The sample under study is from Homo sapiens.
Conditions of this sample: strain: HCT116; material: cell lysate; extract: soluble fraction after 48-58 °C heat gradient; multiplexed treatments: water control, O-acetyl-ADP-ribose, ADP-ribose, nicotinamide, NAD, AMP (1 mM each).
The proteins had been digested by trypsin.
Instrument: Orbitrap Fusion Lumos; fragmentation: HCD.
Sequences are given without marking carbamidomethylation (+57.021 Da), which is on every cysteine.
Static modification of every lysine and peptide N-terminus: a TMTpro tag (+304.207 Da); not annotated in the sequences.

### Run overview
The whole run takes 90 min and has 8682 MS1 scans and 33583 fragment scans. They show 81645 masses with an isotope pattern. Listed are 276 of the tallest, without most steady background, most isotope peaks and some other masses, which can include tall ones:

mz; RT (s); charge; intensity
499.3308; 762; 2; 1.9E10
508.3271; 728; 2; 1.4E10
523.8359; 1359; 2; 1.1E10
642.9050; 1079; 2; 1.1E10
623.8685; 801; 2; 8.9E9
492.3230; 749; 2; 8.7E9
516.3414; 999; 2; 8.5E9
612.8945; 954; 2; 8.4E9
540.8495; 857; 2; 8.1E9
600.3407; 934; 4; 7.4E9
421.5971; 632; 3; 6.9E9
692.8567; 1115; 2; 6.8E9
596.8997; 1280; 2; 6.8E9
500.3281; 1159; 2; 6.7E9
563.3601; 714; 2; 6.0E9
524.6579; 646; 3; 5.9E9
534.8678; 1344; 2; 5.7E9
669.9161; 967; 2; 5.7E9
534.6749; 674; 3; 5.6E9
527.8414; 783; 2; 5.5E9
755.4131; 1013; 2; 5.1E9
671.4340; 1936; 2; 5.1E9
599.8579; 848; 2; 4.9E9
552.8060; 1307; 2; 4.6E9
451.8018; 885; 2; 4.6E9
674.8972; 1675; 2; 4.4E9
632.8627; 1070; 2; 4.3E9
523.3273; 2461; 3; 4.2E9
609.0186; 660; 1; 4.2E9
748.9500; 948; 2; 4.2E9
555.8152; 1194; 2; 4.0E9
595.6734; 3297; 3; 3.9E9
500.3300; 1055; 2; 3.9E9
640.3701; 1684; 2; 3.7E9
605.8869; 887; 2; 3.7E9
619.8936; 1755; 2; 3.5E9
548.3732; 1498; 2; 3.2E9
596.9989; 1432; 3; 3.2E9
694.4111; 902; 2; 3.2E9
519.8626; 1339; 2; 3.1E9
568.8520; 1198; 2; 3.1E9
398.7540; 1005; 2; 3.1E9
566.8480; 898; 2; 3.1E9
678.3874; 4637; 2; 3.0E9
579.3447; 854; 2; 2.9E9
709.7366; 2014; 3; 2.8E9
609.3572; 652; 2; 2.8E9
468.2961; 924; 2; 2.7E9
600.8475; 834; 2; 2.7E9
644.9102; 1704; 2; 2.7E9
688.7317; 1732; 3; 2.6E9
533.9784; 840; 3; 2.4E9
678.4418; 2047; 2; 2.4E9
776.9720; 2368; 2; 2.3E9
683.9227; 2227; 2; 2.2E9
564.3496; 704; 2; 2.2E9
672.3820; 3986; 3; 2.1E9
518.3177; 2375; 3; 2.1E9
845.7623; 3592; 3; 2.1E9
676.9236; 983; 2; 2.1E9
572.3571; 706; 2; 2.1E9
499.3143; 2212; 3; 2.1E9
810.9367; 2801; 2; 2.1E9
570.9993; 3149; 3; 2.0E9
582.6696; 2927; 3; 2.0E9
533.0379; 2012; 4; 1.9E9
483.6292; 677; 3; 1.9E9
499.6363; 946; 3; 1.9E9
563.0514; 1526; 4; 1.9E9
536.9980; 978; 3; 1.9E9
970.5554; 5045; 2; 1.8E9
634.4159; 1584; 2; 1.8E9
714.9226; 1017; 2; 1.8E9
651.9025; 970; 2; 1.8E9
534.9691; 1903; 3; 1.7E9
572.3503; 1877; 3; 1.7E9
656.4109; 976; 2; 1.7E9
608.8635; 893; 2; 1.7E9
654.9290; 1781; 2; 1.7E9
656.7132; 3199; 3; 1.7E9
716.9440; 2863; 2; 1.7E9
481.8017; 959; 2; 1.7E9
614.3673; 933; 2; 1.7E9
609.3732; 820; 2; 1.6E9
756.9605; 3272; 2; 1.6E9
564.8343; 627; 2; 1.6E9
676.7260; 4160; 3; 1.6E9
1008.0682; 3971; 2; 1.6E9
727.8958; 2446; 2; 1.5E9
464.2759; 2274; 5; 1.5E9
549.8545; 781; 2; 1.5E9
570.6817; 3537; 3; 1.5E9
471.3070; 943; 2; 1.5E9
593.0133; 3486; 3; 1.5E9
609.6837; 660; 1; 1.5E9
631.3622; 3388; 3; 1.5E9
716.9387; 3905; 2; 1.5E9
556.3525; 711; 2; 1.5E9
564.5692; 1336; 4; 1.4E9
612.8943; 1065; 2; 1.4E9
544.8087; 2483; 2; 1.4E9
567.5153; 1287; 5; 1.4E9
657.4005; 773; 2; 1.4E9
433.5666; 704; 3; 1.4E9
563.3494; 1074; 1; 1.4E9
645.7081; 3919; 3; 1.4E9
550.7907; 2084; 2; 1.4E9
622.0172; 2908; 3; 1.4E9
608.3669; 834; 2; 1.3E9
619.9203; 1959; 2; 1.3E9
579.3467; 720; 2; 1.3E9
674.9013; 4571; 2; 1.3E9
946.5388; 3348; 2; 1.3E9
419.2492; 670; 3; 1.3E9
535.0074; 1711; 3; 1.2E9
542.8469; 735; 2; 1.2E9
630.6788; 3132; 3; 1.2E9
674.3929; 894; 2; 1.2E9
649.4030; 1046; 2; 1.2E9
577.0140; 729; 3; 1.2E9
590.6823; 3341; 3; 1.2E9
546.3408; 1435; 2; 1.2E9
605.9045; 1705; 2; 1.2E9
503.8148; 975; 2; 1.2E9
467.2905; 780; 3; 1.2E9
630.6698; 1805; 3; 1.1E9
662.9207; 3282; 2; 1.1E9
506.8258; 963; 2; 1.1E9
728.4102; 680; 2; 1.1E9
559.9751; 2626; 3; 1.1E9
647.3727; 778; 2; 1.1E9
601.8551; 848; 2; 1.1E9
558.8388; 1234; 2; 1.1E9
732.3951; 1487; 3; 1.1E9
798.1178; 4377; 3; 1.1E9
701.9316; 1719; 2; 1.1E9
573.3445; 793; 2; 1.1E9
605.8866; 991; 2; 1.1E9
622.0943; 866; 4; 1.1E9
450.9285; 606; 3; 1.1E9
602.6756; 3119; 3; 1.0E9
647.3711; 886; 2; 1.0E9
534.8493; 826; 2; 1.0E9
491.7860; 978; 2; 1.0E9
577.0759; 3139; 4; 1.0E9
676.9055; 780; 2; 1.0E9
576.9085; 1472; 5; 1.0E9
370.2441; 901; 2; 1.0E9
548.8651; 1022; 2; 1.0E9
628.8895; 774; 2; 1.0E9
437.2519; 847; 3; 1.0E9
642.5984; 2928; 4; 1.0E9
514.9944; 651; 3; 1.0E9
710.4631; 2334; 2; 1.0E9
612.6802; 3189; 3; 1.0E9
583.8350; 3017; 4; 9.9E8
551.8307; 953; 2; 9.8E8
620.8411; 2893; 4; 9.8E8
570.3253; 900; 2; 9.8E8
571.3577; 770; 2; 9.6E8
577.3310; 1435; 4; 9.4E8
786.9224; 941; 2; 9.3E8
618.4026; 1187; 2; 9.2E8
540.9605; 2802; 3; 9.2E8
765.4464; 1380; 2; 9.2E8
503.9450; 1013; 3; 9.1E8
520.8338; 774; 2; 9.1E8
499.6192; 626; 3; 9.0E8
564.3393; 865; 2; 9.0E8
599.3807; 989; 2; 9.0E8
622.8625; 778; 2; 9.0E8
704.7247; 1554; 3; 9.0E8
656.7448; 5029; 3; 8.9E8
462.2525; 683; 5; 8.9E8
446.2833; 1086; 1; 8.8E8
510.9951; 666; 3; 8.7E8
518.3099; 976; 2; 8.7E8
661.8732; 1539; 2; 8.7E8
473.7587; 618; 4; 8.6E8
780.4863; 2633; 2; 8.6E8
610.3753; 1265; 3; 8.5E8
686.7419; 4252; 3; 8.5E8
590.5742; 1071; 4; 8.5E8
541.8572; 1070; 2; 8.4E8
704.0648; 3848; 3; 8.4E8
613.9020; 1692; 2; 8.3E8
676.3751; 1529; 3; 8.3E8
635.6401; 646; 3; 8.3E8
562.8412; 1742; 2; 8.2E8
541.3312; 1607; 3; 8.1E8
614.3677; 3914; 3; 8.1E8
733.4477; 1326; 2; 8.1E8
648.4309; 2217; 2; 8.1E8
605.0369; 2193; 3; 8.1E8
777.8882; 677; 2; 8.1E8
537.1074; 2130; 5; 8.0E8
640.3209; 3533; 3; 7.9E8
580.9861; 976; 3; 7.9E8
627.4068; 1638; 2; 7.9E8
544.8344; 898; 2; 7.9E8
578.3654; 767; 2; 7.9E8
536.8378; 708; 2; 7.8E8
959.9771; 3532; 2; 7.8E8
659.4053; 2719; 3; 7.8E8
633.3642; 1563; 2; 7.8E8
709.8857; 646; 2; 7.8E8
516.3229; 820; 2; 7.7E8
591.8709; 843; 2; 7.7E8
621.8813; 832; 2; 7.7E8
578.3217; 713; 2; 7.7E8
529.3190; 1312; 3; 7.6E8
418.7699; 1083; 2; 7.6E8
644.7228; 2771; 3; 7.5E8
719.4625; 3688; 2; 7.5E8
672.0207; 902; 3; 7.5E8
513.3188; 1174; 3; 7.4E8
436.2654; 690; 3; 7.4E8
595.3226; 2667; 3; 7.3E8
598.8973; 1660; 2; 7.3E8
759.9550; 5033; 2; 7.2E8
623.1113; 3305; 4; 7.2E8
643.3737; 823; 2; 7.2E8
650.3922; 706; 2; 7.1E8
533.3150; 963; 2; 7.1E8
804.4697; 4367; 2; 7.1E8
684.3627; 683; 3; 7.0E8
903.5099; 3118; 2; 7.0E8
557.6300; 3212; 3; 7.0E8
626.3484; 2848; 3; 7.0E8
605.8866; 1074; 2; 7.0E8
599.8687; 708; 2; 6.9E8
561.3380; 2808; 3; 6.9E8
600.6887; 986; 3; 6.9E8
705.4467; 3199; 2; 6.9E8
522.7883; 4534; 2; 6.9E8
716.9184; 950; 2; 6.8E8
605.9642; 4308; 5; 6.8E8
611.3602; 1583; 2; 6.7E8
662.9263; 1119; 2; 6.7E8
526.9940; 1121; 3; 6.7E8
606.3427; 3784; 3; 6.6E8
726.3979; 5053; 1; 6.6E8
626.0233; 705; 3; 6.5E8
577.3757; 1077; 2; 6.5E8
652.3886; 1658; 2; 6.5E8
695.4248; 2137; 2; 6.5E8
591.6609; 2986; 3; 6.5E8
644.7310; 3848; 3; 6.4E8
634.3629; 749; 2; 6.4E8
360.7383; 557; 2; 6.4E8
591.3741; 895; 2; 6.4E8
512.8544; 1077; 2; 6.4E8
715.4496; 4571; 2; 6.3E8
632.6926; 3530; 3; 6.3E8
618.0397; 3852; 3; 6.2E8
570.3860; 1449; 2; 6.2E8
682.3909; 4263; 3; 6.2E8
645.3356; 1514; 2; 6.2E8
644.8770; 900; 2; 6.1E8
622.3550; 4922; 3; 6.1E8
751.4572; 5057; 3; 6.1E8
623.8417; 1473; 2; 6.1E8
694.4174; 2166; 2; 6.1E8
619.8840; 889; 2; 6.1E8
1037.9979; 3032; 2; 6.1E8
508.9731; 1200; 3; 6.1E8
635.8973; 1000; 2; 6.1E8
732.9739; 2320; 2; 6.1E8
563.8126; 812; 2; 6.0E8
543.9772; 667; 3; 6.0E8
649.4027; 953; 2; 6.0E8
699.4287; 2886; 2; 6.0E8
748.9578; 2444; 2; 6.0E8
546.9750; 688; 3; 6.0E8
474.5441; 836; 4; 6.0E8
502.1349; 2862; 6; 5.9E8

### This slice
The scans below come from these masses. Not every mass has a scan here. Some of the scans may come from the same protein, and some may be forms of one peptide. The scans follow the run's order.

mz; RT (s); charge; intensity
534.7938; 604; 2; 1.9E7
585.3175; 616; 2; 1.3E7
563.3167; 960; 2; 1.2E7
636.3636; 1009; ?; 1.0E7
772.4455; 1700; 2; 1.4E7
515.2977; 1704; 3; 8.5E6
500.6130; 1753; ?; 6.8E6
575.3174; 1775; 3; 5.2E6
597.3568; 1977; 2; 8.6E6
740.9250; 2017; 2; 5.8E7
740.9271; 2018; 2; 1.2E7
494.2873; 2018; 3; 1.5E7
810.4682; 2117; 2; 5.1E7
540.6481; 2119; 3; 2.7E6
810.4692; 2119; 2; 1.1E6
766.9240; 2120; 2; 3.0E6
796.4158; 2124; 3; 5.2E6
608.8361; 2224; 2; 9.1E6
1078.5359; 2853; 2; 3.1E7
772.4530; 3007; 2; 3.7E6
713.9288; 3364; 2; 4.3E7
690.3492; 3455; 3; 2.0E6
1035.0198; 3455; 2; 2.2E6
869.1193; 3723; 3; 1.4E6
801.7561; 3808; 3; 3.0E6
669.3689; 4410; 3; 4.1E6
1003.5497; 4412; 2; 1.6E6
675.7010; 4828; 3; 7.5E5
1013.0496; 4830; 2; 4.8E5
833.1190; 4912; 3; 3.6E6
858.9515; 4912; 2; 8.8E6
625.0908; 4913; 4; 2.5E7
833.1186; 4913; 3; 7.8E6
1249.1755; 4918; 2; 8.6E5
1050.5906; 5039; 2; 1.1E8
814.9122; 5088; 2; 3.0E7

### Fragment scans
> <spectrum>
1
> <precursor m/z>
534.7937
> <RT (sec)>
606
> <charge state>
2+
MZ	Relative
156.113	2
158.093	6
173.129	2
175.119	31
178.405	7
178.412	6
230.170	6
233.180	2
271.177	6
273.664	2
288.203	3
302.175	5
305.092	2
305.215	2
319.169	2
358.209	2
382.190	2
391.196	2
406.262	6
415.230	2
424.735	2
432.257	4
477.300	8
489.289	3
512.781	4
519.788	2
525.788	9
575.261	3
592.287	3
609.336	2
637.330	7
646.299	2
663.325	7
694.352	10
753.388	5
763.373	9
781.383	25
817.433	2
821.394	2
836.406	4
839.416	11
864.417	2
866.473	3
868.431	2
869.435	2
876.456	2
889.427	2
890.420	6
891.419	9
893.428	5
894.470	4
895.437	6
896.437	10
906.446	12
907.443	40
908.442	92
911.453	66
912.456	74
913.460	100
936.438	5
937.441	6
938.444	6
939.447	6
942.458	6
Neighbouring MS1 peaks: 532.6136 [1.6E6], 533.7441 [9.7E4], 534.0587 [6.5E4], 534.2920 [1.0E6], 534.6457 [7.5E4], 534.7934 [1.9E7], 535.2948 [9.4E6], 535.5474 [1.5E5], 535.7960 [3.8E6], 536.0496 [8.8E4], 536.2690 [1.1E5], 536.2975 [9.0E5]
Annotation: 175.119: y1, 288.203: y2, 432.257: y4, 592.287: y5, 663.325: y6, 406.262: b1, 477.300: b2, 637.330: b3, 694.352: b4, 781.383: b5, 894.470: b6, 158.093: y1-NH3, 271.177: y2-NH3, 358.209: y3-NH3, 415.230: y4-NH3, 575.261: y5-NH3, 646.299: y6-NH3, 763.373: b5-H2O, 876.456: b6-H2O, 609.336: a3, 753.388: a5, 866.473: a6, 525.788: p-H2O^2+, 305.092: internal-CGS, 305.215: whole tag
Proposed peptides:
1. TACGSLR (prob. 99%)

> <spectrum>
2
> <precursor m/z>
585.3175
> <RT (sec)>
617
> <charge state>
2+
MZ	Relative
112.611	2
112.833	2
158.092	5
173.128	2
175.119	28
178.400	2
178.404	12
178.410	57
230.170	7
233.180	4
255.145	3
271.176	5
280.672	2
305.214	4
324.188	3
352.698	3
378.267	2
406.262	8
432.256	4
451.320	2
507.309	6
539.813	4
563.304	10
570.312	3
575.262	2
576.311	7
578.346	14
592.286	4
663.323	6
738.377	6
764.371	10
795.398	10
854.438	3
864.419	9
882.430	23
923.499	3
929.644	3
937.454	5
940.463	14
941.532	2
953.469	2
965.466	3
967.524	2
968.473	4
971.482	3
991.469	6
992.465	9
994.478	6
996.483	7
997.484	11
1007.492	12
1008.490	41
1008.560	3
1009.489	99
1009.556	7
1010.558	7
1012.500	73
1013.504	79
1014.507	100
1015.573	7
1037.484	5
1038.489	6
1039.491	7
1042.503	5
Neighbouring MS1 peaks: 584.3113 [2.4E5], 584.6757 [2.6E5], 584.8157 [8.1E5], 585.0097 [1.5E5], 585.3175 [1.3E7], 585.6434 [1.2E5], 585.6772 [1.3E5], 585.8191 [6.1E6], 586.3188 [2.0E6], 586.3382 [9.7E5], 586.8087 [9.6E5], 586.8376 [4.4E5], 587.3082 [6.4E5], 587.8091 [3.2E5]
Against scan 1, the neutral mass is about 101.05 Da heavier. Recurring here: scan 1's b1, y1, y4, y5 and y6. Moved by the same mass: scan 1's b2 to 578.346 (b3 here), b3 to 738.377 (b4 here), b4 to 795.398 (b5 here), b5 to 882.430 (b6 here).
Annotation: 175.119: y1, 432.256: y4, 592.286: y5, 663.323: y6, 764.371: y7, 406.262: b1, 507.309: b2, 578.346: b3, 738.377: b4, 795.398: b5, 882.430: b6, 158.092: y1-NH3, 271.176: y2-NH3, 575.262: y5-NH3, 864.419: b6-H2O, 378.267: a1, 854.438: a6, 576.311: p-H2O^2+, 305.214: whole tag
Proposed peptides:
1. TTACGSLR (prob. 99%)

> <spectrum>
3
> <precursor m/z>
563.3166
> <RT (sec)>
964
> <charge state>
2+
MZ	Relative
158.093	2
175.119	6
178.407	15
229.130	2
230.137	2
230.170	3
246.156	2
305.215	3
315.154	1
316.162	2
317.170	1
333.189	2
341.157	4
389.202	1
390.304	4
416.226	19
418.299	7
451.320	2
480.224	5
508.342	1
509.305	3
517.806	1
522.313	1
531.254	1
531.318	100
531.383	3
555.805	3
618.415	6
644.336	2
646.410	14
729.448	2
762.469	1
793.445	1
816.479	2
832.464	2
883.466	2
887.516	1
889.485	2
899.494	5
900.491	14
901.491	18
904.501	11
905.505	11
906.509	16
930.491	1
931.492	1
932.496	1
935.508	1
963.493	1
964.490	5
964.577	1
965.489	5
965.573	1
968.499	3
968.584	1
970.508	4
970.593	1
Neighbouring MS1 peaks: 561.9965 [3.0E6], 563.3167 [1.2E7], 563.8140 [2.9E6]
Annotation: 175.119: y1, 246.156: y2, 333.189: y3, 480.224: y4, 418.299: b1, 531.383: b2, 646.410: b3, 793.445: b4, 158.093: y1-NH3, 229.130: y2-NH3, 316.162: y3-NH3, 416.226: y4-CH4SO, 531.254: y5-CH4SO, 644.336: y6-CH4SO, 729.448: b4-CH4SO, 816.479: b5-CH4SO, 887.516: b6-CH4SO, 390.304: a1, 618.415: a3, 531.318: p-CH4SO^2+, 305.215: whole tag
Proposed peptides:
1. ILDM(ox)SAR (prob. 99%)

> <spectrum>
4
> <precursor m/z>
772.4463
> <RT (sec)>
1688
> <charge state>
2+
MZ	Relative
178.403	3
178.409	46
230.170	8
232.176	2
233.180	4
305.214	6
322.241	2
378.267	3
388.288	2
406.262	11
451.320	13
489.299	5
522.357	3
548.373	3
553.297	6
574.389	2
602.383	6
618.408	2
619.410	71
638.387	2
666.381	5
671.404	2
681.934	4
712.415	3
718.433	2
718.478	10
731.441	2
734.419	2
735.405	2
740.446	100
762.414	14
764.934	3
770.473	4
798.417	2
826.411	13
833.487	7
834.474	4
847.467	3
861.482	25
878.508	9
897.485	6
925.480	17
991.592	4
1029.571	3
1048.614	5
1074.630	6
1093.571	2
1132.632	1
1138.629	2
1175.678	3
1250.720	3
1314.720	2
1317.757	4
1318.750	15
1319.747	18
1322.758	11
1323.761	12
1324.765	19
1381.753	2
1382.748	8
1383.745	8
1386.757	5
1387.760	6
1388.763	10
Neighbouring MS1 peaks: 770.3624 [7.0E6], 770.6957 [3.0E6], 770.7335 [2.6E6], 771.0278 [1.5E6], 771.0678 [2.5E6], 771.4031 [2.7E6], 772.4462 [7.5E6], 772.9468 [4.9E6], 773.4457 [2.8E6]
Annotation: 451.320: y1, 522.357: y2, 619.410: y3, 718.478: y4, 878.508: y5, 991.592: y6, 1138.629: y7, 406.262: b1, 553.297: b2, 666.381: b3, 826.411: b4, 925.480: b5, 1093.571: b7, 602.383: y3-NH3, 861.482: y5-NH3, 1074.630: y7-CH4SO, 489.299: b2-CH4SO, 762.414: b4-CH4SO, 1029.571: b7-CH4SO, 378.267: a1, 638.387: a3, 798.417: a4, 897.485: a5, 740.446: p-CH4SO^2+, 305.214: whole tag
Proposed peptides:
1. TM(ox)ICVPAK (prob. 99%)

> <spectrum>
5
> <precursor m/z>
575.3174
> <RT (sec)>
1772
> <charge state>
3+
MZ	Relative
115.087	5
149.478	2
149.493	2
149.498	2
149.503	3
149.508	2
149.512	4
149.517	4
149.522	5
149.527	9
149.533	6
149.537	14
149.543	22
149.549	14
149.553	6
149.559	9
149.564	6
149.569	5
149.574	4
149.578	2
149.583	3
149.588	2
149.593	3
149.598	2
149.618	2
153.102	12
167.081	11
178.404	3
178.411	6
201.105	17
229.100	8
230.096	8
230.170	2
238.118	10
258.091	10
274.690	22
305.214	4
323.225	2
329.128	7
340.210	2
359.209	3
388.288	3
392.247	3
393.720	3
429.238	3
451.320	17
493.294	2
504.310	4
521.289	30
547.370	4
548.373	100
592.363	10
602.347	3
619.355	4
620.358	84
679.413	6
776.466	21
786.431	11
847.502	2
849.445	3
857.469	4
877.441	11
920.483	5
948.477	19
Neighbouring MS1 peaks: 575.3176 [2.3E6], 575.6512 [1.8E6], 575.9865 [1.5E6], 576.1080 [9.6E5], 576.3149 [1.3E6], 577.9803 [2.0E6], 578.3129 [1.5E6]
Annotation: 451.320: y1, 548.373: y2, 274.690: y2^2+, 679.413: y3, 340.210: y3^2+, 776.466: y4, 847.502: y5, 392.247: b1, 521.289: b2, 620.358: b3, 877.441: b5, 948.477: b6, 602.347: b3-H2O, 493.294: a2, 592.363: a3, 849.445: a5, 920.483: a6, 201.105: internal-PM-CO, 229.100: internal-PM, 230.096: internal-PC-CO, 258.091: internal-PC, 329.128: internal-PCA, 305.214: whole tag
Proposed peptides:
1. SEVPCAPMPK (prob. 99%)

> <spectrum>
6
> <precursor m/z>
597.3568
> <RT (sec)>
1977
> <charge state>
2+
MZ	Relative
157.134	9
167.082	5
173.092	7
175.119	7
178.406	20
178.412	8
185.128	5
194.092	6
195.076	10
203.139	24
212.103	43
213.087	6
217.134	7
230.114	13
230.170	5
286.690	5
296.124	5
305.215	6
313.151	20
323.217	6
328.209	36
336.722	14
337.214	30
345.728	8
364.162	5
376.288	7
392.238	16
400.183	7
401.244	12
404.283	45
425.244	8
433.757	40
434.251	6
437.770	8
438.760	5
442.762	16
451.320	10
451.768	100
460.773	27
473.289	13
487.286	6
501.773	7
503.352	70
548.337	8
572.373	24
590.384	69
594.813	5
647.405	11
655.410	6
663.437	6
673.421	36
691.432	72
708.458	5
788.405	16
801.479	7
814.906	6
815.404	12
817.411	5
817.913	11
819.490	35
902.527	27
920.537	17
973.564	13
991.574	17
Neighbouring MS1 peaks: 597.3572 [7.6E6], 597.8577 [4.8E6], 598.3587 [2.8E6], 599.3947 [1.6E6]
Annotation: 203.139: y2, 404.283: b1, 503.352: b2, 590.384: b3, 691.432: b4, 819.490: b5, 920.537: b6, 991.574: b7, 185.128: y2-H2O, 572.373: b3-H2O, 673.421: b4-H2O, 801.479: b5-H2O, 902.527: b6-H2O, 973.564: b7-H2O, 376.288: a1, 663.437: a4, 173.092: internal-TA, 212.103: internal-TQ-H2O, 230.114: internal-TQ, 305.215: whole tag
Proposed peptides:
1. VVSTQTALA (prob. 99%)

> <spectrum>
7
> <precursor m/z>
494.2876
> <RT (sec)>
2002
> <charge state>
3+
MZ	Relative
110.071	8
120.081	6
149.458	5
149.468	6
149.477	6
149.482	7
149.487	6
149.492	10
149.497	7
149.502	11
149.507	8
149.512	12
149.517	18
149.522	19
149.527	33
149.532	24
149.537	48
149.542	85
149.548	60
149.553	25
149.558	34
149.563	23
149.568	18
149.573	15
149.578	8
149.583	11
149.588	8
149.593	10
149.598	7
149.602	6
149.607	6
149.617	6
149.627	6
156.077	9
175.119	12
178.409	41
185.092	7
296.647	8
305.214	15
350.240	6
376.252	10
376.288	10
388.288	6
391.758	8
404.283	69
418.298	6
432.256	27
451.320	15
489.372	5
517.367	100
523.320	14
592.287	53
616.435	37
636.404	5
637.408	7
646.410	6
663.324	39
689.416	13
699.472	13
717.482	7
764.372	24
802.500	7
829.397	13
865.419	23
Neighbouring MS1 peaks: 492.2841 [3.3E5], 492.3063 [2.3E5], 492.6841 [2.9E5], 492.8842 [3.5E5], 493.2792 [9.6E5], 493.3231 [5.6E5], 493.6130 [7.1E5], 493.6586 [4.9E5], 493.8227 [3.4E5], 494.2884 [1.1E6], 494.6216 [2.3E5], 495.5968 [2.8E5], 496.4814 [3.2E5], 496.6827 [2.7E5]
Against scan 2, the neutral mass is about 311.22 Da heavier. The peaks in common include that scan's y1, y4, y5, y6 and y7. Moved by the same mass: that scan's b1 to 717.482 (b4 here).
Annotation: 175.119: y1, 432.256: y4, 592.287: y5, 296.647: y5^2+, 663.324: y6, 764.372: y7, 865.419: y8, 404.283: b1, 517.367: b2, 616.435: b3, 717.482: b4, 699.472: b4-H2O, 376.288: a1, 489.372: a2, 305.214: whole tag
Proposed peptides:
1. VIVTTACGSLR (prob. 99%)

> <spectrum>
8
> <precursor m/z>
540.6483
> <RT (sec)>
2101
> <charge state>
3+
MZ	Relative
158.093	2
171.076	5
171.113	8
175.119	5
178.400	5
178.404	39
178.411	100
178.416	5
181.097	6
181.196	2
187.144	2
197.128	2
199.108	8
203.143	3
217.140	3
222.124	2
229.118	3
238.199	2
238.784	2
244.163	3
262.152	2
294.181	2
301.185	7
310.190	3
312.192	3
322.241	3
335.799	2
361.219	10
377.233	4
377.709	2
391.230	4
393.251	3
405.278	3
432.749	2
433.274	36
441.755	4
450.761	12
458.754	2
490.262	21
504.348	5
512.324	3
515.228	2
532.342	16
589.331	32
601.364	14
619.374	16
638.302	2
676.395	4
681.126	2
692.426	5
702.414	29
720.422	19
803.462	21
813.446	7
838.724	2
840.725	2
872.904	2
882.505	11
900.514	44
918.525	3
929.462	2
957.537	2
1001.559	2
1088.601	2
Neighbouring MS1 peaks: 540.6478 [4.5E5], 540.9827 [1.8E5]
Annotation: 175.119: y1, 262.152: y2, 361.219: y3, 490.262: y4, 589.331: y5, 702.414: y6, 803.462: y7, 900.514: y8, 450.761: y8^2+, 1001.559: y9, 1088.601: y10, 433.274: b1, 532.342: b2, 619.374: b3, 720.422: b4, 918.525: b6, 158.093: y1-NH3, 882.505: y8-H2O, 441.755: y8-H2O^2+, 601.364: b3-H2O, 405.278: a1, 504.348: a2, 692.426: a4, 171.113: internal-TP-CO, 181.097: internal-TP-H2O, 199.108: internal-TP, 229.118: internal-VE, 294.181: internal-PTL-H2O, 312.192: internal-PTL
Proposed peptides:
1. QVSTPTLVEVSR (prob. 99%)

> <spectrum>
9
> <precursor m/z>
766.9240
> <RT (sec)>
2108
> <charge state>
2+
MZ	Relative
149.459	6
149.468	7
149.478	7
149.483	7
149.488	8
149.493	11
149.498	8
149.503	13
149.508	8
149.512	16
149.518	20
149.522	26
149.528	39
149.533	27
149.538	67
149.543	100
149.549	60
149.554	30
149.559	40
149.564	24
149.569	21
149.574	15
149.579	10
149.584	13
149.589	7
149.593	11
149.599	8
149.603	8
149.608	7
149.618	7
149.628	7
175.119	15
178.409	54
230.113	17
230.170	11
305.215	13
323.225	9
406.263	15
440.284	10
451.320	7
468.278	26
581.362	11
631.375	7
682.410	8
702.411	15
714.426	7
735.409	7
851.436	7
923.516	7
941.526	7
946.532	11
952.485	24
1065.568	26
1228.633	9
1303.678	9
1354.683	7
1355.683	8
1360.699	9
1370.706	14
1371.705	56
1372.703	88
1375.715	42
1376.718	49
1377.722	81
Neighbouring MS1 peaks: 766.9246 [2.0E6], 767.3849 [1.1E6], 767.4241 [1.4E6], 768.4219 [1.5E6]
Annotation: 175.119: y1, 851.436: y8, 952.485: y9, 1065.568: y10, 468.278: b1, 581.362: b2, 682.410: b3, 941.526: b6, 923.516: b6-H2O, 440.284: a1, 305.215: whole tag
Proposed peptides:
1. YITASTFAQAR (prob. 90%)

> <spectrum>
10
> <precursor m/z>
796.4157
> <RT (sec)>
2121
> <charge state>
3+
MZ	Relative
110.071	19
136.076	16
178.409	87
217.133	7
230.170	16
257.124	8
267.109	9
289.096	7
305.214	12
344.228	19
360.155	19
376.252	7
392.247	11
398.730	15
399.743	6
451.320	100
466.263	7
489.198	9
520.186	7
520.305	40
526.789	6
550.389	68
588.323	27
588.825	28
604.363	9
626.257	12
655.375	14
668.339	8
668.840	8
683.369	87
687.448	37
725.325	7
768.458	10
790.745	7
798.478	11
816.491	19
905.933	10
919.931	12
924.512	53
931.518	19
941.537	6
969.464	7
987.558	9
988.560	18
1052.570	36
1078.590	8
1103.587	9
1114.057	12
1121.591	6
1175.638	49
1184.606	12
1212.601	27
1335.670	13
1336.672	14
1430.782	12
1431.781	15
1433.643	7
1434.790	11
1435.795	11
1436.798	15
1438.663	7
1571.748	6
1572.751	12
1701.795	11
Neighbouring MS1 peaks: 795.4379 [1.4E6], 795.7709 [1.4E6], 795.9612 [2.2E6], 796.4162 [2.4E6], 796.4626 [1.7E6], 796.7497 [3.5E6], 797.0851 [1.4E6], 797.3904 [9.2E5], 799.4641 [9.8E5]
Annotation: 451.320: y1, 550.389: y2, 687.448: y3, 344.228: y3^2+, 816.491: y4, 931.518: y5, 466.263: y5^2+, 1078.590: y6, 1175.638: y7, 588.323: y7^2+, 1335.670: y8, 668.339: y8^2+, 392.247: b1, 520.305: b2, 683.369: b3, 924.512: b5, 1052.570: b6, 1212.601: b7, 1571.748: b10, 798.478: y4-H2O, 399.743: y4-H2O^2+, 655.375: a3, 1184.606: a7, 790.745: p-NH3^3+, 257.124: internal-QQ, 267.109: internal-EH, 289.096: internal-QC, 360.155: internal-PFD, 489.198: internal-PFDE, 520.186: internal-CPFD, 626.257: internal-PFDEH, 725.325: internal-PFDEHV, 110.071: imm(H), 136.076: imm(Y), 305.214: whole tag, 588.825: y7^2+ iso1, 668.840: y8^2+ iso1, 1336.672: y8 iso1, 1572.751: b10 iso1
Proposed peptides:
1. SQYLQQCPFDEHVK (prob. 99%)

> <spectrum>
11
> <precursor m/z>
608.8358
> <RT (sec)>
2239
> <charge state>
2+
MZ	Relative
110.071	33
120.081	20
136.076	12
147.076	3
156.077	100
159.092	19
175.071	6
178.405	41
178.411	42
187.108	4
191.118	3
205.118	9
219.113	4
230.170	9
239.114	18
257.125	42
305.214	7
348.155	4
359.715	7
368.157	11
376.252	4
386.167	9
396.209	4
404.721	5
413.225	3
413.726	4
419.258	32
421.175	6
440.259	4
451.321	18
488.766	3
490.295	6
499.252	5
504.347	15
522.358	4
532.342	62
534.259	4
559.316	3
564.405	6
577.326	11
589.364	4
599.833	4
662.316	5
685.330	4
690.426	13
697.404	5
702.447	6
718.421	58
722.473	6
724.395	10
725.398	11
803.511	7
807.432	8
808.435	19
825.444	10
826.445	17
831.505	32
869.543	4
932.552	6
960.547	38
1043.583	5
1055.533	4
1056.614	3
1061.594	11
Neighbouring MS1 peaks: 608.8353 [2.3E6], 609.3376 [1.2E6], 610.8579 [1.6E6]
Annotation: 156.077: y1, 257.125: y2, 386.167: y3, 499.252: y4, 685.330: y5, 419.258: b1, 532.342: b2, 718.421: b3, 831.505: b4, 960.547: b5, 1061.594: b6, 239.114: y2-H2O, 368.157: y3-H2O, 1043.583: b6-H2O, 504.347: a2, 690.426: a3, 803.511: a4, 932.552: a5, 599.833: p-H2O^2+, 110.071: imm(H), 159.092: imm(W), 305.214: whole tag
Proposed peptides:
1. NIWLETH (prob. 99%)

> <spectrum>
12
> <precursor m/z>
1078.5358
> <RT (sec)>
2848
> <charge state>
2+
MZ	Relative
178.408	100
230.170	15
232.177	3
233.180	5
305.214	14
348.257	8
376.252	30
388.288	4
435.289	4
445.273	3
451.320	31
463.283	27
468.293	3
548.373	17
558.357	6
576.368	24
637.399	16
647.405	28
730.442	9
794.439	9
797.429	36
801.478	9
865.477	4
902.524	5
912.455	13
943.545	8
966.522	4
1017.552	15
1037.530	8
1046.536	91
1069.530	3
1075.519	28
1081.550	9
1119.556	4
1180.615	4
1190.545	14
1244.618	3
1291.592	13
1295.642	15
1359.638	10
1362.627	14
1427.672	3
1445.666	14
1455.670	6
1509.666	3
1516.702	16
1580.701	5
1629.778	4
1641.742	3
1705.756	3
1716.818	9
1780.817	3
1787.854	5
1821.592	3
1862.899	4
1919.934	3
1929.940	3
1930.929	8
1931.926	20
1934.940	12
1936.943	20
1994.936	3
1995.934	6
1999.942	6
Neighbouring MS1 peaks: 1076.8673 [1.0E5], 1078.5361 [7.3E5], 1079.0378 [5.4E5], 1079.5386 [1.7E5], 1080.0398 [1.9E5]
Annotation: 451.320: y1, 637.399: y2, 797.429: y3, 912.455: y4, 1075.519: y5, 1190.545: y6, 1291.592: y7, 1362.627: y8, 1509.666: y9, 1580.701: y10, 1780.817: y12, 376.252: b1, 463.283: b2, 576.368: b3, 647.405: b4, 794.439: b5, 865.477: b6, 966.522: b7, 1081.550: b8, 1244.618: b9, 1359.638: b10, 1705.756: b12, 1445.666: y9-CH4SO, 1516.702: y10-CH4SO, 1716.818: y12-CH4SO, 445.273: b2-H2O, 558.357: b3-H2O, 730.442: b5-CH4SO, 801.478: b6-CH4SO, 902.524: b7-CH4SO, 1017.552: b8-CH4SO, 1180.615: b9-CH4SO, 1295.642: b10-CH4SO, 1455.670: b11-CH4SO, 1641.742: b12-CH4SO, 348.257: a1, 435.289: a2, 548.373: a3, 1046.536: p-CH4SO^2+, 1069.530: p-H2O^2+, 305.214: whole tag
Proposed peptides:
1. ASIAM(ox)ATDYDCWK (prob. 99%)

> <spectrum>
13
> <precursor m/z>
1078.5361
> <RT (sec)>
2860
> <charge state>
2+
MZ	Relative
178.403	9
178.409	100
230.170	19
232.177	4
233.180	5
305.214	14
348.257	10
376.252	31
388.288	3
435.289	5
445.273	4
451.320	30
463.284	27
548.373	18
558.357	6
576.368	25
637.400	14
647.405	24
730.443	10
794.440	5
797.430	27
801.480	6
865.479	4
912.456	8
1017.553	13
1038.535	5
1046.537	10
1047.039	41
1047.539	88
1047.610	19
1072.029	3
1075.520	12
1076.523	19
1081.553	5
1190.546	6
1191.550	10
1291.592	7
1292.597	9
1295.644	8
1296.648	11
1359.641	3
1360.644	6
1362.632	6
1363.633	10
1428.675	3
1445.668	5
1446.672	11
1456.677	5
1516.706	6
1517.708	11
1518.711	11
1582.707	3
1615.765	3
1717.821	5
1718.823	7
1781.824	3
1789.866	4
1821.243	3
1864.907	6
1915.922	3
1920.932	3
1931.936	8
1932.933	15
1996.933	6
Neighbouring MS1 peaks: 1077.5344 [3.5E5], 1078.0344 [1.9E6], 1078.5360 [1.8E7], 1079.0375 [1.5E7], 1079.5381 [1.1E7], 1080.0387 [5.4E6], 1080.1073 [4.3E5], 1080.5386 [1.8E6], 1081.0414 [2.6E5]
The same precursor as scan 12 and at about the same time. The peaks in common include that scan's y1, y2, y3, y4, y5, y6, y7 and y8.
Annotation: 451.320: y1, 637.400: y2, 797.430: y3, 912.456: y4, 1075.520: y5, 1190.546: y6, 1291.592: y7, 1362.632: y8, 376.252: b1, 463.284: b2, 576.368: b3, 647.405: b4, 794.440: b5, 865.479: b6, 1081.553: b8, 1359.641: b10, 1445.668: y9-CH4SO, 1516.706: y10-CH4SO, 445.273: b2-H2O, 558.357: b3-H2O, 730.443: b5-CH4SO, 801.480: b6-CH4SO, 1017.553: b8-CH4SO, 1295.644: b10-CH4SO, 348.257: a1, 435.289: a2, 548.373: a3, 1046.537: p-CH4SO^2+, 305.214: whole tag, 1292.597: y7 iso1, 1296.648: b10-CH4SO iso1
Proposed peptides:
1. ASIAM(ox)ATDYDCWK (prob. 99%)

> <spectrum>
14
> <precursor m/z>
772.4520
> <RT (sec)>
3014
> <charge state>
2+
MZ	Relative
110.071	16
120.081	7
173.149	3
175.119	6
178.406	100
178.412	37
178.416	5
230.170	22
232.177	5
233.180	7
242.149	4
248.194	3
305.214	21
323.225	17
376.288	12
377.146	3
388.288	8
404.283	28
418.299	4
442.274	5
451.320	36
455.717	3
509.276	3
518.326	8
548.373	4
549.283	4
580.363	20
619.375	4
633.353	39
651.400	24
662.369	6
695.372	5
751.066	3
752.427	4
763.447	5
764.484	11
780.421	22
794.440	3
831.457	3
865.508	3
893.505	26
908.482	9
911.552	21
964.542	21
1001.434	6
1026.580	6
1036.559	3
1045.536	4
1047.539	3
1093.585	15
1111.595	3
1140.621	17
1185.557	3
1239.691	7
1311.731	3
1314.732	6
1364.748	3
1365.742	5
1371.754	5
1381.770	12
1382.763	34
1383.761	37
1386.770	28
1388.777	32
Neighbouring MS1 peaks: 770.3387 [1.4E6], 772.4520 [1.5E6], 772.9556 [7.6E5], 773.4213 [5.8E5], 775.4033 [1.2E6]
Annotation: 451.320: y1, 580.363: y2, 651.400: y3, 764.484: y4, 911.552: y5, 1026.580: y6, 1140.621: y7, 404.283: b1, 518.326: b2, 633.353: b3, 780.421: b4, 893.505: b5, 964.542: b6, 1093.585: b7, 376.288: a1, 752.427: a4, 865.508: a5, 763.447: p-H2O^2+, 377.146: internal-NDF, 120.081: imm(F), 305.214: whole tag
Proposed peptides:
1. VNDFLAEK (prob. 99%)

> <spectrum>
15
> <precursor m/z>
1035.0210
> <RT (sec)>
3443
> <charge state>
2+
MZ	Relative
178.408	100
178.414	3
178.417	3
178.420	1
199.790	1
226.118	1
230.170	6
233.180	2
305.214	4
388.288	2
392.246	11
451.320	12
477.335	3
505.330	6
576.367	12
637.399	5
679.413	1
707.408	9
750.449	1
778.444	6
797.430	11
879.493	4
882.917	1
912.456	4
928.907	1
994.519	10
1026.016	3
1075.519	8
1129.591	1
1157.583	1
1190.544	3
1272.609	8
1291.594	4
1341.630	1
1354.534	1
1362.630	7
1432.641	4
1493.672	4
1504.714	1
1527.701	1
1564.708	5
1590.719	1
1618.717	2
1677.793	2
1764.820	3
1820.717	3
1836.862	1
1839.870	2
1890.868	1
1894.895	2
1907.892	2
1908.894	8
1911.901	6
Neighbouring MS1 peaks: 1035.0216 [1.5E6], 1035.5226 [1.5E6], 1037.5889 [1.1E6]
Relative to scan 12, the neutral mass is about 87.03 Da lighter. The peaks in common include that scan's y1, y2, y3, y4, y5, y6, y7 and y8. Shifted by that mass: that scan's b5 to 707.408 (b4 here), b6 to 778.444 (b5 here), b7 to 879.493 (b6 here), b8 to 994.519 (b7 here), b9 to 1157.583 (b8 here).
Annotation: 451.320: y1, 637.399: y2, 797.430: y3, 912.456: y4, 1075.519: y5, 1190.544: y6, 1291.594: y7, 1362.630: y8, 1493.672: y9, 1564.708: y10, 1677.793: y11, 392.246: b1, 505.330: b2, 576.367: b3, 707.408: b4, 778.444: b5, 879.493: b6, 994.519: b7, 1157.583: b8, 1272.609: b9, 1432.641: b10, 1618.717: b11, 477.335: a2, 679.413: a4, 750.449: a5, 1129.591: a8, 1590.719: a11, 1026.016: p-H2O^2+, 305.214: whole tag
Proposed peptides:
1. SIAMATDYDCWK (prob. 99%)

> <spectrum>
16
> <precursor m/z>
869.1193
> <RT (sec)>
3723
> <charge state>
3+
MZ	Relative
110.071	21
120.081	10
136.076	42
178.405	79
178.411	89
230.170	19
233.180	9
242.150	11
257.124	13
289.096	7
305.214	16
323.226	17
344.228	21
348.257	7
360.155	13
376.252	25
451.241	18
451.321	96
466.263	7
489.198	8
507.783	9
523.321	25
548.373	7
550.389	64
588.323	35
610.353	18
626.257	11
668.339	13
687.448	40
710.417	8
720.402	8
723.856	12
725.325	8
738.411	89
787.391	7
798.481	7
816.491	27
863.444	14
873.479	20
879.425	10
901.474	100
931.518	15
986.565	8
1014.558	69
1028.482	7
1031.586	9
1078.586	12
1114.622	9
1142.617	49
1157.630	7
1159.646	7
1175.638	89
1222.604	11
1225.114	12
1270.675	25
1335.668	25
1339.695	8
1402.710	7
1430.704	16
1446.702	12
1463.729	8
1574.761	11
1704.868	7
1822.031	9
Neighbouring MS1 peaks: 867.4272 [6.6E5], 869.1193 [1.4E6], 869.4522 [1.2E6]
Against scan 10, the neutral mass is about 218.11 Da heavier. The peaks in common include scan 10's y4, y5, y5^2+, y6, y7, y7^2+, y8 and y8^2+. Moved by the same mass: scan 10's b1 to 610.353 (b3 here), b2 to 738.411 (b4 here), b3 to 901.474 (b5 here), b5 to 1142.617 (b7 here), b6 to 1270.675 (b8 here).
Annotation: 451.321: y1, 550.389: y2, 687.448: y3, 344.228: y3^2+, 816.491: y4, 931.518: y5, 466.263: y5^2+, 1078.586: y6, 1175.638: y7, 588.323: y7^2+, 1335.668: y8, 668.339: y8^2+, 1463.729: y9, 1704.868: y11, 376.252: b1, 523.321: b2, 610.353: b3, 738.411: b4, 901.474: b5, 1014.558: b6, 1142.617: b7, 1270.675: b8, 1430.704: b9, 1028.482: b14^2+, 798.481: y4-H2O, 1157.630: y7-H2O, 1446.702: y9-NH3, 723.856: y9-NH3^2+, 1574.761: y10-NH3, 787.391: y10-H2O^2+, 720.402: b4-H2O, 348.257: a1, 710.417: a4, 873.479: a5, 986.565: a6, 1114.622: a7, 1402.710: a9, 863.444: p-NH3^3+, 242.150: internal-LQ, 257.124: internal-QQ, 289.096: internal-QC, 360.155: internal-PFD, 489.198: internal-PFDE, 626.257: internal-PFDEH, 725.325: internal-PFDEHV, 110.071: imm(H), 120.081: imm(F), 136.076: imm(Y), 305.214: whole tag
Proposed peptides:
1. AFSQYLQQCPFDEHVK (prob. 99%)

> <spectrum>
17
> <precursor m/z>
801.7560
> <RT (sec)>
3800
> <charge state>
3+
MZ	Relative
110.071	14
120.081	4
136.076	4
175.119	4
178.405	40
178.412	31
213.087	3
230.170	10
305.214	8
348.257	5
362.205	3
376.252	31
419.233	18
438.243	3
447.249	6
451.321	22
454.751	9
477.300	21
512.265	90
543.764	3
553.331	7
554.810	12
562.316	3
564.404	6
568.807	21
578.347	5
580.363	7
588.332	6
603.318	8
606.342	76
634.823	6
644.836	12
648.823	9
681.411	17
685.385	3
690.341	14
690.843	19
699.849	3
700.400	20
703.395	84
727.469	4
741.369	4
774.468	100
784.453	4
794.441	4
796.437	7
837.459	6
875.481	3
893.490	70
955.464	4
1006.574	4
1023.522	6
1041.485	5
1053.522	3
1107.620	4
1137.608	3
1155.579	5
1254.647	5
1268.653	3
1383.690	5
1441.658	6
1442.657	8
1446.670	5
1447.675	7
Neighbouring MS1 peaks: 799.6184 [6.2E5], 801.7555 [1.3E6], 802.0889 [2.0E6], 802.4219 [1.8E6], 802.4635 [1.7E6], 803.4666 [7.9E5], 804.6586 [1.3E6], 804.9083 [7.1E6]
Annotation: 451.321: y1, 580.363: y2, 681.411: y3, 796.437: y4, 893.490: y5, 447.249: y5^2+, 1006.574: y6, 1107.620: y7, 553.331: b2, 700.400: b3, 837.459: b4, 419.233: b4^2+, 454.751: b5^2+, 1023.522: b6, 512.265: b6^2+, 568.807: b7^2+, 648.823: b8^2+, 875.481: y5-H2O, 438.243: y5-H2O^2+, 690.341: b9-H2O^2+, 110.071: imm(H), 120.081: imm(F), 305.214: whole tag, 690.843: b9-H2O^2+ iso1
Proposed peptides:
1. FTFHADICTLPDTEK (prob. 99%)

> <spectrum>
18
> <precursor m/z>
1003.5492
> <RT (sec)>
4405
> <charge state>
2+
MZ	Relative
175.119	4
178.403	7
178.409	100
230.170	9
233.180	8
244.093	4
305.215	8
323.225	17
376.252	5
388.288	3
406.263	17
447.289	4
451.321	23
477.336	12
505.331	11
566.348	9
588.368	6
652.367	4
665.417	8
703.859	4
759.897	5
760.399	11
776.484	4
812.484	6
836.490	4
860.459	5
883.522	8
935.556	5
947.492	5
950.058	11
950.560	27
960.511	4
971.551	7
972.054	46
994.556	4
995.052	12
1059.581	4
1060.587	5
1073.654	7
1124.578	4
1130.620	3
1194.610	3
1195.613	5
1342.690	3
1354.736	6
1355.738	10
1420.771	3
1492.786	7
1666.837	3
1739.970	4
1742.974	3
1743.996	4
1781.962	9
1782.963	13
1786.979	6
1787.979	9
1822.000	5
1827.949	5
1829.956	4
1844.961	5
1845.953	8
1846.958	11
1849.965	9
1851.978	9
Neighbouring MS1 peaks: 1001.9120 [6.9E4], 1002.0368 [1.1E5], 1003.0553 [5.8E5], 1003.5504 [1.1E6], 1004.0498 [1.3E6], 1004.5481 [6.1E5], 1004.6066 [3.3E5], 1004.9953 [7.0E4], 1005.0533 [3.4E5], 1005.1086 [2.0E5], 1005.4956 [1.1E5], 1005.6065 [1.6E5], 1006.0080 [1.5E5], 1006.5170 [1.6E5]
Annotation: 451.321: y1, 566.348: y2, 665.417: y3, 812.484: y4, 883.522: y5, 1354.736: y9, 406.263: b1, 505.331: b2, 652.367: b3, 1194.610: b8, 588.368: b3-CH4SO, 960.511: b6-CH4SO, 1059.581: b7-CH4SO, 1130.620: b8-CH4SO, 477.336: a2, 971.551: p-CH4SO^2+, 305.215: whole tag
Proposed peptides:
1. TVM(ox)E(-h2o)NFVAFVDK (prob. 85%)

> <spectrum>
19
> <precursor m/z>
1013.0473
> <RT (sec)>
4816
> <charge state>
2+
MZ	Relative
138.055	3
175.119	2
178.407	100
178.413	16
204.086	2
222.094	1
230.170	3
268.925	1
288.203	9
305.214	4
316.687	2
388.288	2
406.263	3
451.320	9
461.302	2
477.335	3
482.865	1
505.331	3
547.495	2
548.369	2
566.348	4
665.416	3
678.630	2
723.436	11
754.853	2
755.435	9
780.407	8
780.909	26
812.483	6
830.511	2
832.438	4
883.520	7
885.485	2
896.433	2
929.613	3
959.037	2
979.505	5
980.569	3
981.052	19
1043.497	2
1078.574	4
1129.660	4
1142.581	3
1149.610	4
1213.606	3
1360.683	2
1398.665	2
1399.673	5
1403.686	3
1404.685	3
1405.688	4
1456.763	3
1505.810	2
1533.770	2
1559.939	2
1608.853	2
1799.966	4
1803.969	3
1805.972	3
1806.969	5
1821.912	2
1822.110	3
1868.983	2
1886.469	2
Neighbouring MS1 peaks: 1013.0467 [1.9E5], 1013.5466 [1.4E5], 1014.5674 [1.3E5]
Relative to scan 18, this peptide measures about 19.00 Da heavier. Recurring here: scan 18's b1, b2, y1, y2, y3, y4 and y5. Moved by the same mass: scan 18's b8 to 1213.606.
Annotation: 451.320: y1, 566.348: y2, 665.416: y3, 812.483: y4, 883.520: y5, 1129.660: y7, 406.263: b1, 505.331: b2, 896.433: b5, 1043.497: b6, 1142.581: b7, 1213.606: b8, 1360.683: b9, 1456.763: y10-CH4SO, 832.438: b5-CH4SO, 979.505: b6-CH4SO, 1078.574: b7-CH4SO, 1149.610: b8-CH4SO, 477.335: a2, 981.052: p-CH4SO^2+, 305.214: whole tag
Proposed peptides:
1. TVM(ox)EN(deam)FVAFVDK (prob. 98%)

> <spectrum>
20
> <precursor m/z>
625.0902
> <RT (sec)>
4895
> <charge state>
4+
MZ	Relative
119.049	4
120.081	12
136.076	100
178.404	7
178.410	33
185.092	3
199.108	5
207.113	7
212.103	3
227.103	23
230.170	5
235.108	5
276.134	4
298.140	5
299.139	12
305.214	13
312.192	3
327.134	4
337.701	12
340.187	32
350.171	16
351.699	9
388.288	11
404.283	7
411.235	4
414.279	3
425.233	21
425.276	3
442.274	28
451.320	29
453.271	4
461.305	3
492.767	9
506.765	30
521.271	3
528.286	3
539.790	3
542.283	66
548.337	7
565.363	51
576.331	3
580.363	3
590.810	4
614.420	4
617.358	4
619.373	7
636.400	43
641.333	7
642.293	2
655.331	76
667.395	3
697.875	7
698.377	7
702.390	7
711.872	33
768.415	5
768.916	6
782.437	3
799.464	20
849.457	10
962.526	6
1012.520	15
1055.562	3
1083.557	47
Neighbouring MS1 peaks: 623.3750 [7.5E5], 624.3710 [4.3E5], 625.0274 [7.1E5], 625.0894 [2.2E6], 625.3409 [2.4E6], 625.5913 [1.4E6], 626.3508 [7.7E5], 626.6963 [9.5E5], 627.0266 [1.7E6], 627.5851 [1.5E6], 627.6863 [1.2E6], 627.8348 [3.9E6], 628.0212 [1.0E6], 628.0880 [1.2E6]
Annotation: 451.320: y1, 565.363: y2, 636.400: y3, 799.464: y4, 962.526: y5, 442.274: b1, 702.390: b3, 351.699: b3^2+, 849.457: b4, 425.233: b4^2+, 1012.520: b5, 506.765: b5^2+, 1083.557: b6, 542.283: b6^2+, 590.810: b7^2+, 655.331: b8^2+, 711.872: b9^2+, 768.415: b10^2+, 548.337: y2-NH3, 619.373: y3-NH3, 782.437: y4-NH3, 414.279: a1, 1055.562: a6, 199.108: internal-PE-CO, 207.113: internal-YA-CO, 227.103: internal-PE, 235.108: internal-YA, 298.140: internal-APE, 299.139: internal-YY-CO, 327.134: internal-YY, 340.187: internal-PEL, 453.271: internal-PELL, 642.293: internal-PYFYA, 120.081: imm(F), 136.076: imm(Y), 305.214: whole tag, 768.916: b10^2+ iso1
Proposed peptides:
1. HPYFYAPELLYYANK (prob. 99%)

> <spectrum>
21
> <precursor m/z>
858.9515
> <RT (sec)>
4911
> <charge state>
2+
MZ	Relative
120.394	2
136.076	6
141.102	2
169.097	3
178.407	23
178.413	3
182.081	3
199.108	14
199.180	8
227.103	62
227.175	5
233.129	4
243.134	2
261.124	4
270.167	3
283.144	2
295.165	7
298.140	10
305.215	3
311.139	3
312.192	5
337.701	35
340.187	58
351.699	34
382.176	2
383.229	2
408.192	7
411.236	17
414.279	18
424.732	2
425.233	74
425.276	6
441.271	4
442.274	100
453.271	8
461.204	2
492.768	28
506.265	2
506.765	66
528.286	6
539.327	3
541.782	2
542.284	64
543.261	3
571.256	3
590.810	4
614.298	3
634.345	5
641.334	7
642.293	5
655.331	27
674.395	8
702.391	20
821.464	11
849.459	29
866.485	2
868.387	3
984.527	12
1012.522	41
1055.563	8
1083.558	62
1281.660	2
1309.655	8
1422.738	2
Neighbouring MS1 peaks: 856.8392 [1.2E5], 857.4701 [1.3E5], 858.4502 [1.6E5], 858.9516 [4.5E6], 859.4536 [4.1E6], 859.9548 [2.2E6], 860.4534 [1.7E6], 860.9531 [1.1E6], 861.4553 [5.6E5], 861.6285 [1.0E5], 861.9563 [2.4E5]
Compared with scan 20, this peptide measures about 780.44 Da lighter. The two peak together, so the shorter may have broken off the longer in the ion source. The peaks in common include that scan's b3, b4, b5, b5^2+, b6, b6^2+, b7^2+ and b8^2+. Shifted by that mass: scan 20's y5 to 182.081 (y1 here).
Annotation: 182.081: y1, 295.165: y2, 634.345: y5, 442.274: b1, 539.327: b2, 702.391: b3, 849.459: b4, 1012.522: b5, 506.765: b5^2+, 1083.558: b6, 542.284: b6^2+, 590.810: b7^2+, 1309.655: b8, 655.331: b8^2+, 1422.738: b9, 414.279: a1, 674.395: a3, 821.464: a4, 984.527: a5, 1055.563: a6, 1281.660: a8, 141.102: internal-AP-CO, 169.097: internal-AP, 199.108: internal-PE-CO, 199.180: internal-LL-CO, 227.103: internal-PE, 227.175: internal-LL, 233.129: internal-PY-CO, 243.134: internal-EL, 261.124: internal-PY, 283.144: internal-YF-CO, 298.140: internal-APE, 311.139: internal-YF, 340.187: internal-PEL, 382.176: internal-FYA, 408.192: internal-PYF, 453.271: internal-PELL, 461.204: internal-YAPE, 571.256: internal-PYFY, 642.293: internal-PYFYA, 136.076: imm(Y), 305.215: whole tag
Proposed peptides:
1. HPYFYAPELLY (prob. 99%)

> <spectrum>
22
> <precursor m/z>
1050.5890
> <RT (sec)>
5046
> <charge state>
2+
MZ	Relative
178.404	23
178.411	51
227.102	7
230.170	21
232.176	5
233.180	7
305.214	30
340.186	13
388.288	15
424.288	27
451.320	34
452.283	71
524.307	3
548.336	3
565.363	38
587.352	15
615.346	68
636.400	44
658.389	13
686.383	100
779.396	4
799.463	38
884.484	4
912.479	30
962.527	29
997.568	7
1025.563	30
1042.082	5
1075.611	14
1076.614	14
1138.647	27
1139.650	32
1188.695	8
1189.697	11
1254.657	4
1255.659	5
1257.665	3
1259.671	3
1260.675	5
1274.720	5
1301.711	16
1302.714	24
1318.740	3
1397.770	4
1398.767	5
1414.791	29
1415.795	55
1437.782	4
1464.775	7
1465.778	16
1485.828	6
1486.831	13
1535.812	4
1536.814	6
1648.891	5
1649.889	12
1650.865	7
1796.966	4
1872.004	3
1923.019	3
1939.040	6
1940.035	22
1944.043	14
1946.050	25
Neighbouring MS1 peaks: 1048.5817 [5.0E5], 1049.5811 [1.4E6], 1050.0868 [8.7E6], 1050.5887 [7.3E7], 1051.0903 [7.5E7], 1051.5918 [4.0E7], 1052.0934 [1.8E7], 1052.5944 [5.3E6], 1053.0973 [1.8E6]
Compared with scan 20, the neutral mass is about 397.17 Da lighter. Recurring here: scan 20's y1, y2, y3, y4 and y5. Moved by the same mass: that scan's b4 to 452.283 (b1 here), b5 to 615.346 (b2 here), b6 to 686.383 (b3 here).
Annotation: 451.320: y1, 565.363: y2, 636.400: y3, 799.463: y4, 962.527: y5, 1075.611: y6, 1188.695: y7, 1414.791: y9, 1485.828: y10, 1648.891: y11, 452.283: b1, 615.346: b2, 686.383: b3, 912.479: b5, 1025.563: b6, 1138.647: b7, 1301.711: b8, 1464.775: b9, 1535.812: b10, 548.336: y2-NH3, 1397.770: y9-NH3, 424.288: a1, 587.352: a2, 658.389: a3, 884.484: a5, 997.568: a6, 1042.082: p-NH3^2+, 227.102: internal-PE, 340.186: internal-PEL, 779.396: internal-PELLYY, 305.214: whole tag, 1076.614: y6 iso1, 1139.650: b7 iso1, 1189.697: y7 iso1, 1302.714: b8 iso1, 1398.767: y9-NH3 iso1, 1536.814: b10 iso1
Proposed peptides:
1. FYAPELLYYANK (prob. 99%)

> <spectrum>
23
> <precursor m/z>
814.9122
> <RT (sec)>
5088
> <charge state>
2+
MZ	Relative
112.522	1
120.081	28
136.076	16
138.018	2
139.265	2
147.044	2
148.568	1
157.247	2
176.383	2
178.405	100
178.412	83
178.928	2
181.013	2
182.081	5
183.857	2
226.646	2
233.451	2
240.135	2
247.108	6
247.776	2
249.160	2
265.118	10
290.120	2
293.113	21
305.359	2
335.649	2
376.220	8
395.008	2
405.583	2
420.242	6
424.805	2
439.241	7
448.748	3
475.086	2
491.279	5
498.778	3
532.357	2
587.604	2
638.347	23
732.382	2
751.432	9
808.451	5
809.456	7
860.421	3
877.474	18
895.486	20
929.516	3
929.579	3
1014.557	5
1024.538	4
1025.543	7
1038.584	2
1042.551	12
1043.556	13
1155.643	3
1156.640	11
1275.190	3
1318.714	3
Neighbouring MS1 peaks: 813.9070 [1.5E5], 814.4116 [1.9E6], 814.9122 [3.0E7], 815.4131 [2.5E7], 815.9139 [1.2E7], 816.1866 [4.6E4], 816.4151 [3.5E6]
Annotation: 182.081: y1, 420.242: b1, 491.279: b2, 638.347: b3, 751.432: b4, 808.451: b5, 895.486: b6, 1042.551: b7, 1155.643: b8, 293.113: y2-H2O, 877.474: b6-H2O, 1024.538: b7-H2O, 1014.557: a7, 120.081: imm(F), 136.076: imm(Y), 1043.556: b7 iso1
Proposed peptides:
1. DAFLGSFLYEY (prob. 99%)

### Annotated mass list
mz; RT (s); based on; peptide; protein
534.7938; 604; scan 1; TACGSLR; MTAP
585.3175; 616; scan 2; TTACGSLR; MTAP
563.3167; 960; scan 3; ILDM(ox)SAR; NXN
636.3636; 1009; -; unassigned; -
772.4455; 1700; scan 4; TM(ox)ICVPAK; POP1
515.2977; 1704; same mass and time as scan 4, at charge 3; TM(ox)ICVPAK; POP1
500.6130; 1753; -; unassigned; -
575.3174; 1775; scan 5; SEVPCAPMPK; POP1
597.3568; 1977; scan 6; VVSTQTALA; ALB of Bos taurus, a contaminant
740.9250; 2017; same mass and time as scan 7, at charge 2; VIVTTACGSLR; MTAP
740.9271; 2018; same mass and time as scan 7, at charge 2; VIVTTACGSLR; MTAP
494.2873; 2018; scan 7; VIVTTACGSLR; MTAP
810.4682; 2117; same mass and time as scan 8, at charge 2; QVSTPTLVEVSR; ALB of Bos taurus, a contaminant
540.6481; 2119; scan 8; QVSTPTLVEVSR; ALB of Bos taurus, a contaminant
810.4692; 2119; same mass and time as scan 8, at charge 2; QVSTPTLVEVSR; ALB of Bos taurus, a contaminant
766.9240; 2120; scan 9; YITASTFAQAR; POP1
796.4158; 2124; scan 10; SQYLQQCPFDEHVK; ALB of Bos taurus, a contaminant
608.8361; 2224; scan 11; NIWLETH; POP1
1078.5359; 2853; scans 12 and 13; ASIAM(ox)ATDYDCWK; MTAP
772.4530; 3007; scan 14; VNDFLAEK; NXN
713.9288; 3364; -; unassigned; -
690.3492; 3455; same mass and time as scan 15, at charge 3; SIAMATDYDCWK; MTAP
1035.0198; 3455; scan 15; SIAMATDYDCWK; MTAP
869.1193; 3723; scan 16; AFSQYLQQCPFDEHVK; ALB of Bos taurus, a contaminant
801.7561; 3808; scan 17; FTFHADICTLPDTEK; ALB of Bos taurus, a contaminant
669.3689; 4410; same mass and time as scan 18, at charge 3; TVM(ox)E(-h2o)NFVAFVDK; ALB of Bos taurus, a contaminant
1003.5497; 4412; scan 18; TVM(ox)E(-h2o)NFVAFVDK; ALB of Bos taurus, a contaminant
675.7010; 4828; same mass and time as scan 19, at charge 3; TVM(ox)EN(deam)FVAFVDK; ALB of Bos taurus, a contaminant
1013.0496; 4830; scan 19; TVM(ox)EN(deam)FVAFVDK; ALB of Bos taurus, a contaminant
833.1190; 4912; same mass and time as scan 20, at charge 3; HPYFYAPELLYYANK; ALB of Bos taurus, a contaminant
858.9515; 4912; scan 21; HPYFYAPELLY; ALB of Bos taurus, a contaminant
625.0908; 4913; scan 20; HPYFYAPELLYYANK; ALB of Bos taurus, a contaminant
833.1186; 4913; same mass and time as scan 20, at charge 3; HPYFYAPELLYYANK; ALB of Bos taurus, a contaminant
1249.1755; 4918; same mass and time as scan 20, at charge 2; HPYFYAPELLYYANK; ALB of Bos taurus, a contaminant
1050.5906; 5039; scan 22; FYAPELLYYANK; ALB of Bos taurus, a contaminant
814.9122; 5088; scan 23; DAFLGSFLYEY; ALB of Bos taurus, a contaminant

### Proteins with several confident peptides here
- Scans 1, 2, 7, 12, 13 and 15: 5 peptides of S-methyl-5'-thioadenosine phosphorylase (MTAP, Q13126). These scans cover residues 89-99 and 213-225 of its 283 residues.
- Scans 3 and 14: 2 peptides of Nucleoredoxin (NXN, Q6DKJ4). These scans cover residues 397-403 and 422-429 of its 435 residues.
- Scans 4, 5, 9 and 11: 4 peptides of Ribonucleases P/MRP protein subunit POP1 (POP1, Q99575). These scans cover residues 101-111, 199-205, 741-750 and 873-880 of its 1024 residues.
- Scans 6, 8, 10, 16, 17, 18, 19, 20, 21, 22 and 23: 10 peptides of Albumin (ALB, P02769, Bos taurus), a common contaminant. These scans cover residues 50-65, 169-183, 347-357, 440-451, 530-544, 569-580 and 599-607 of its 607 residues.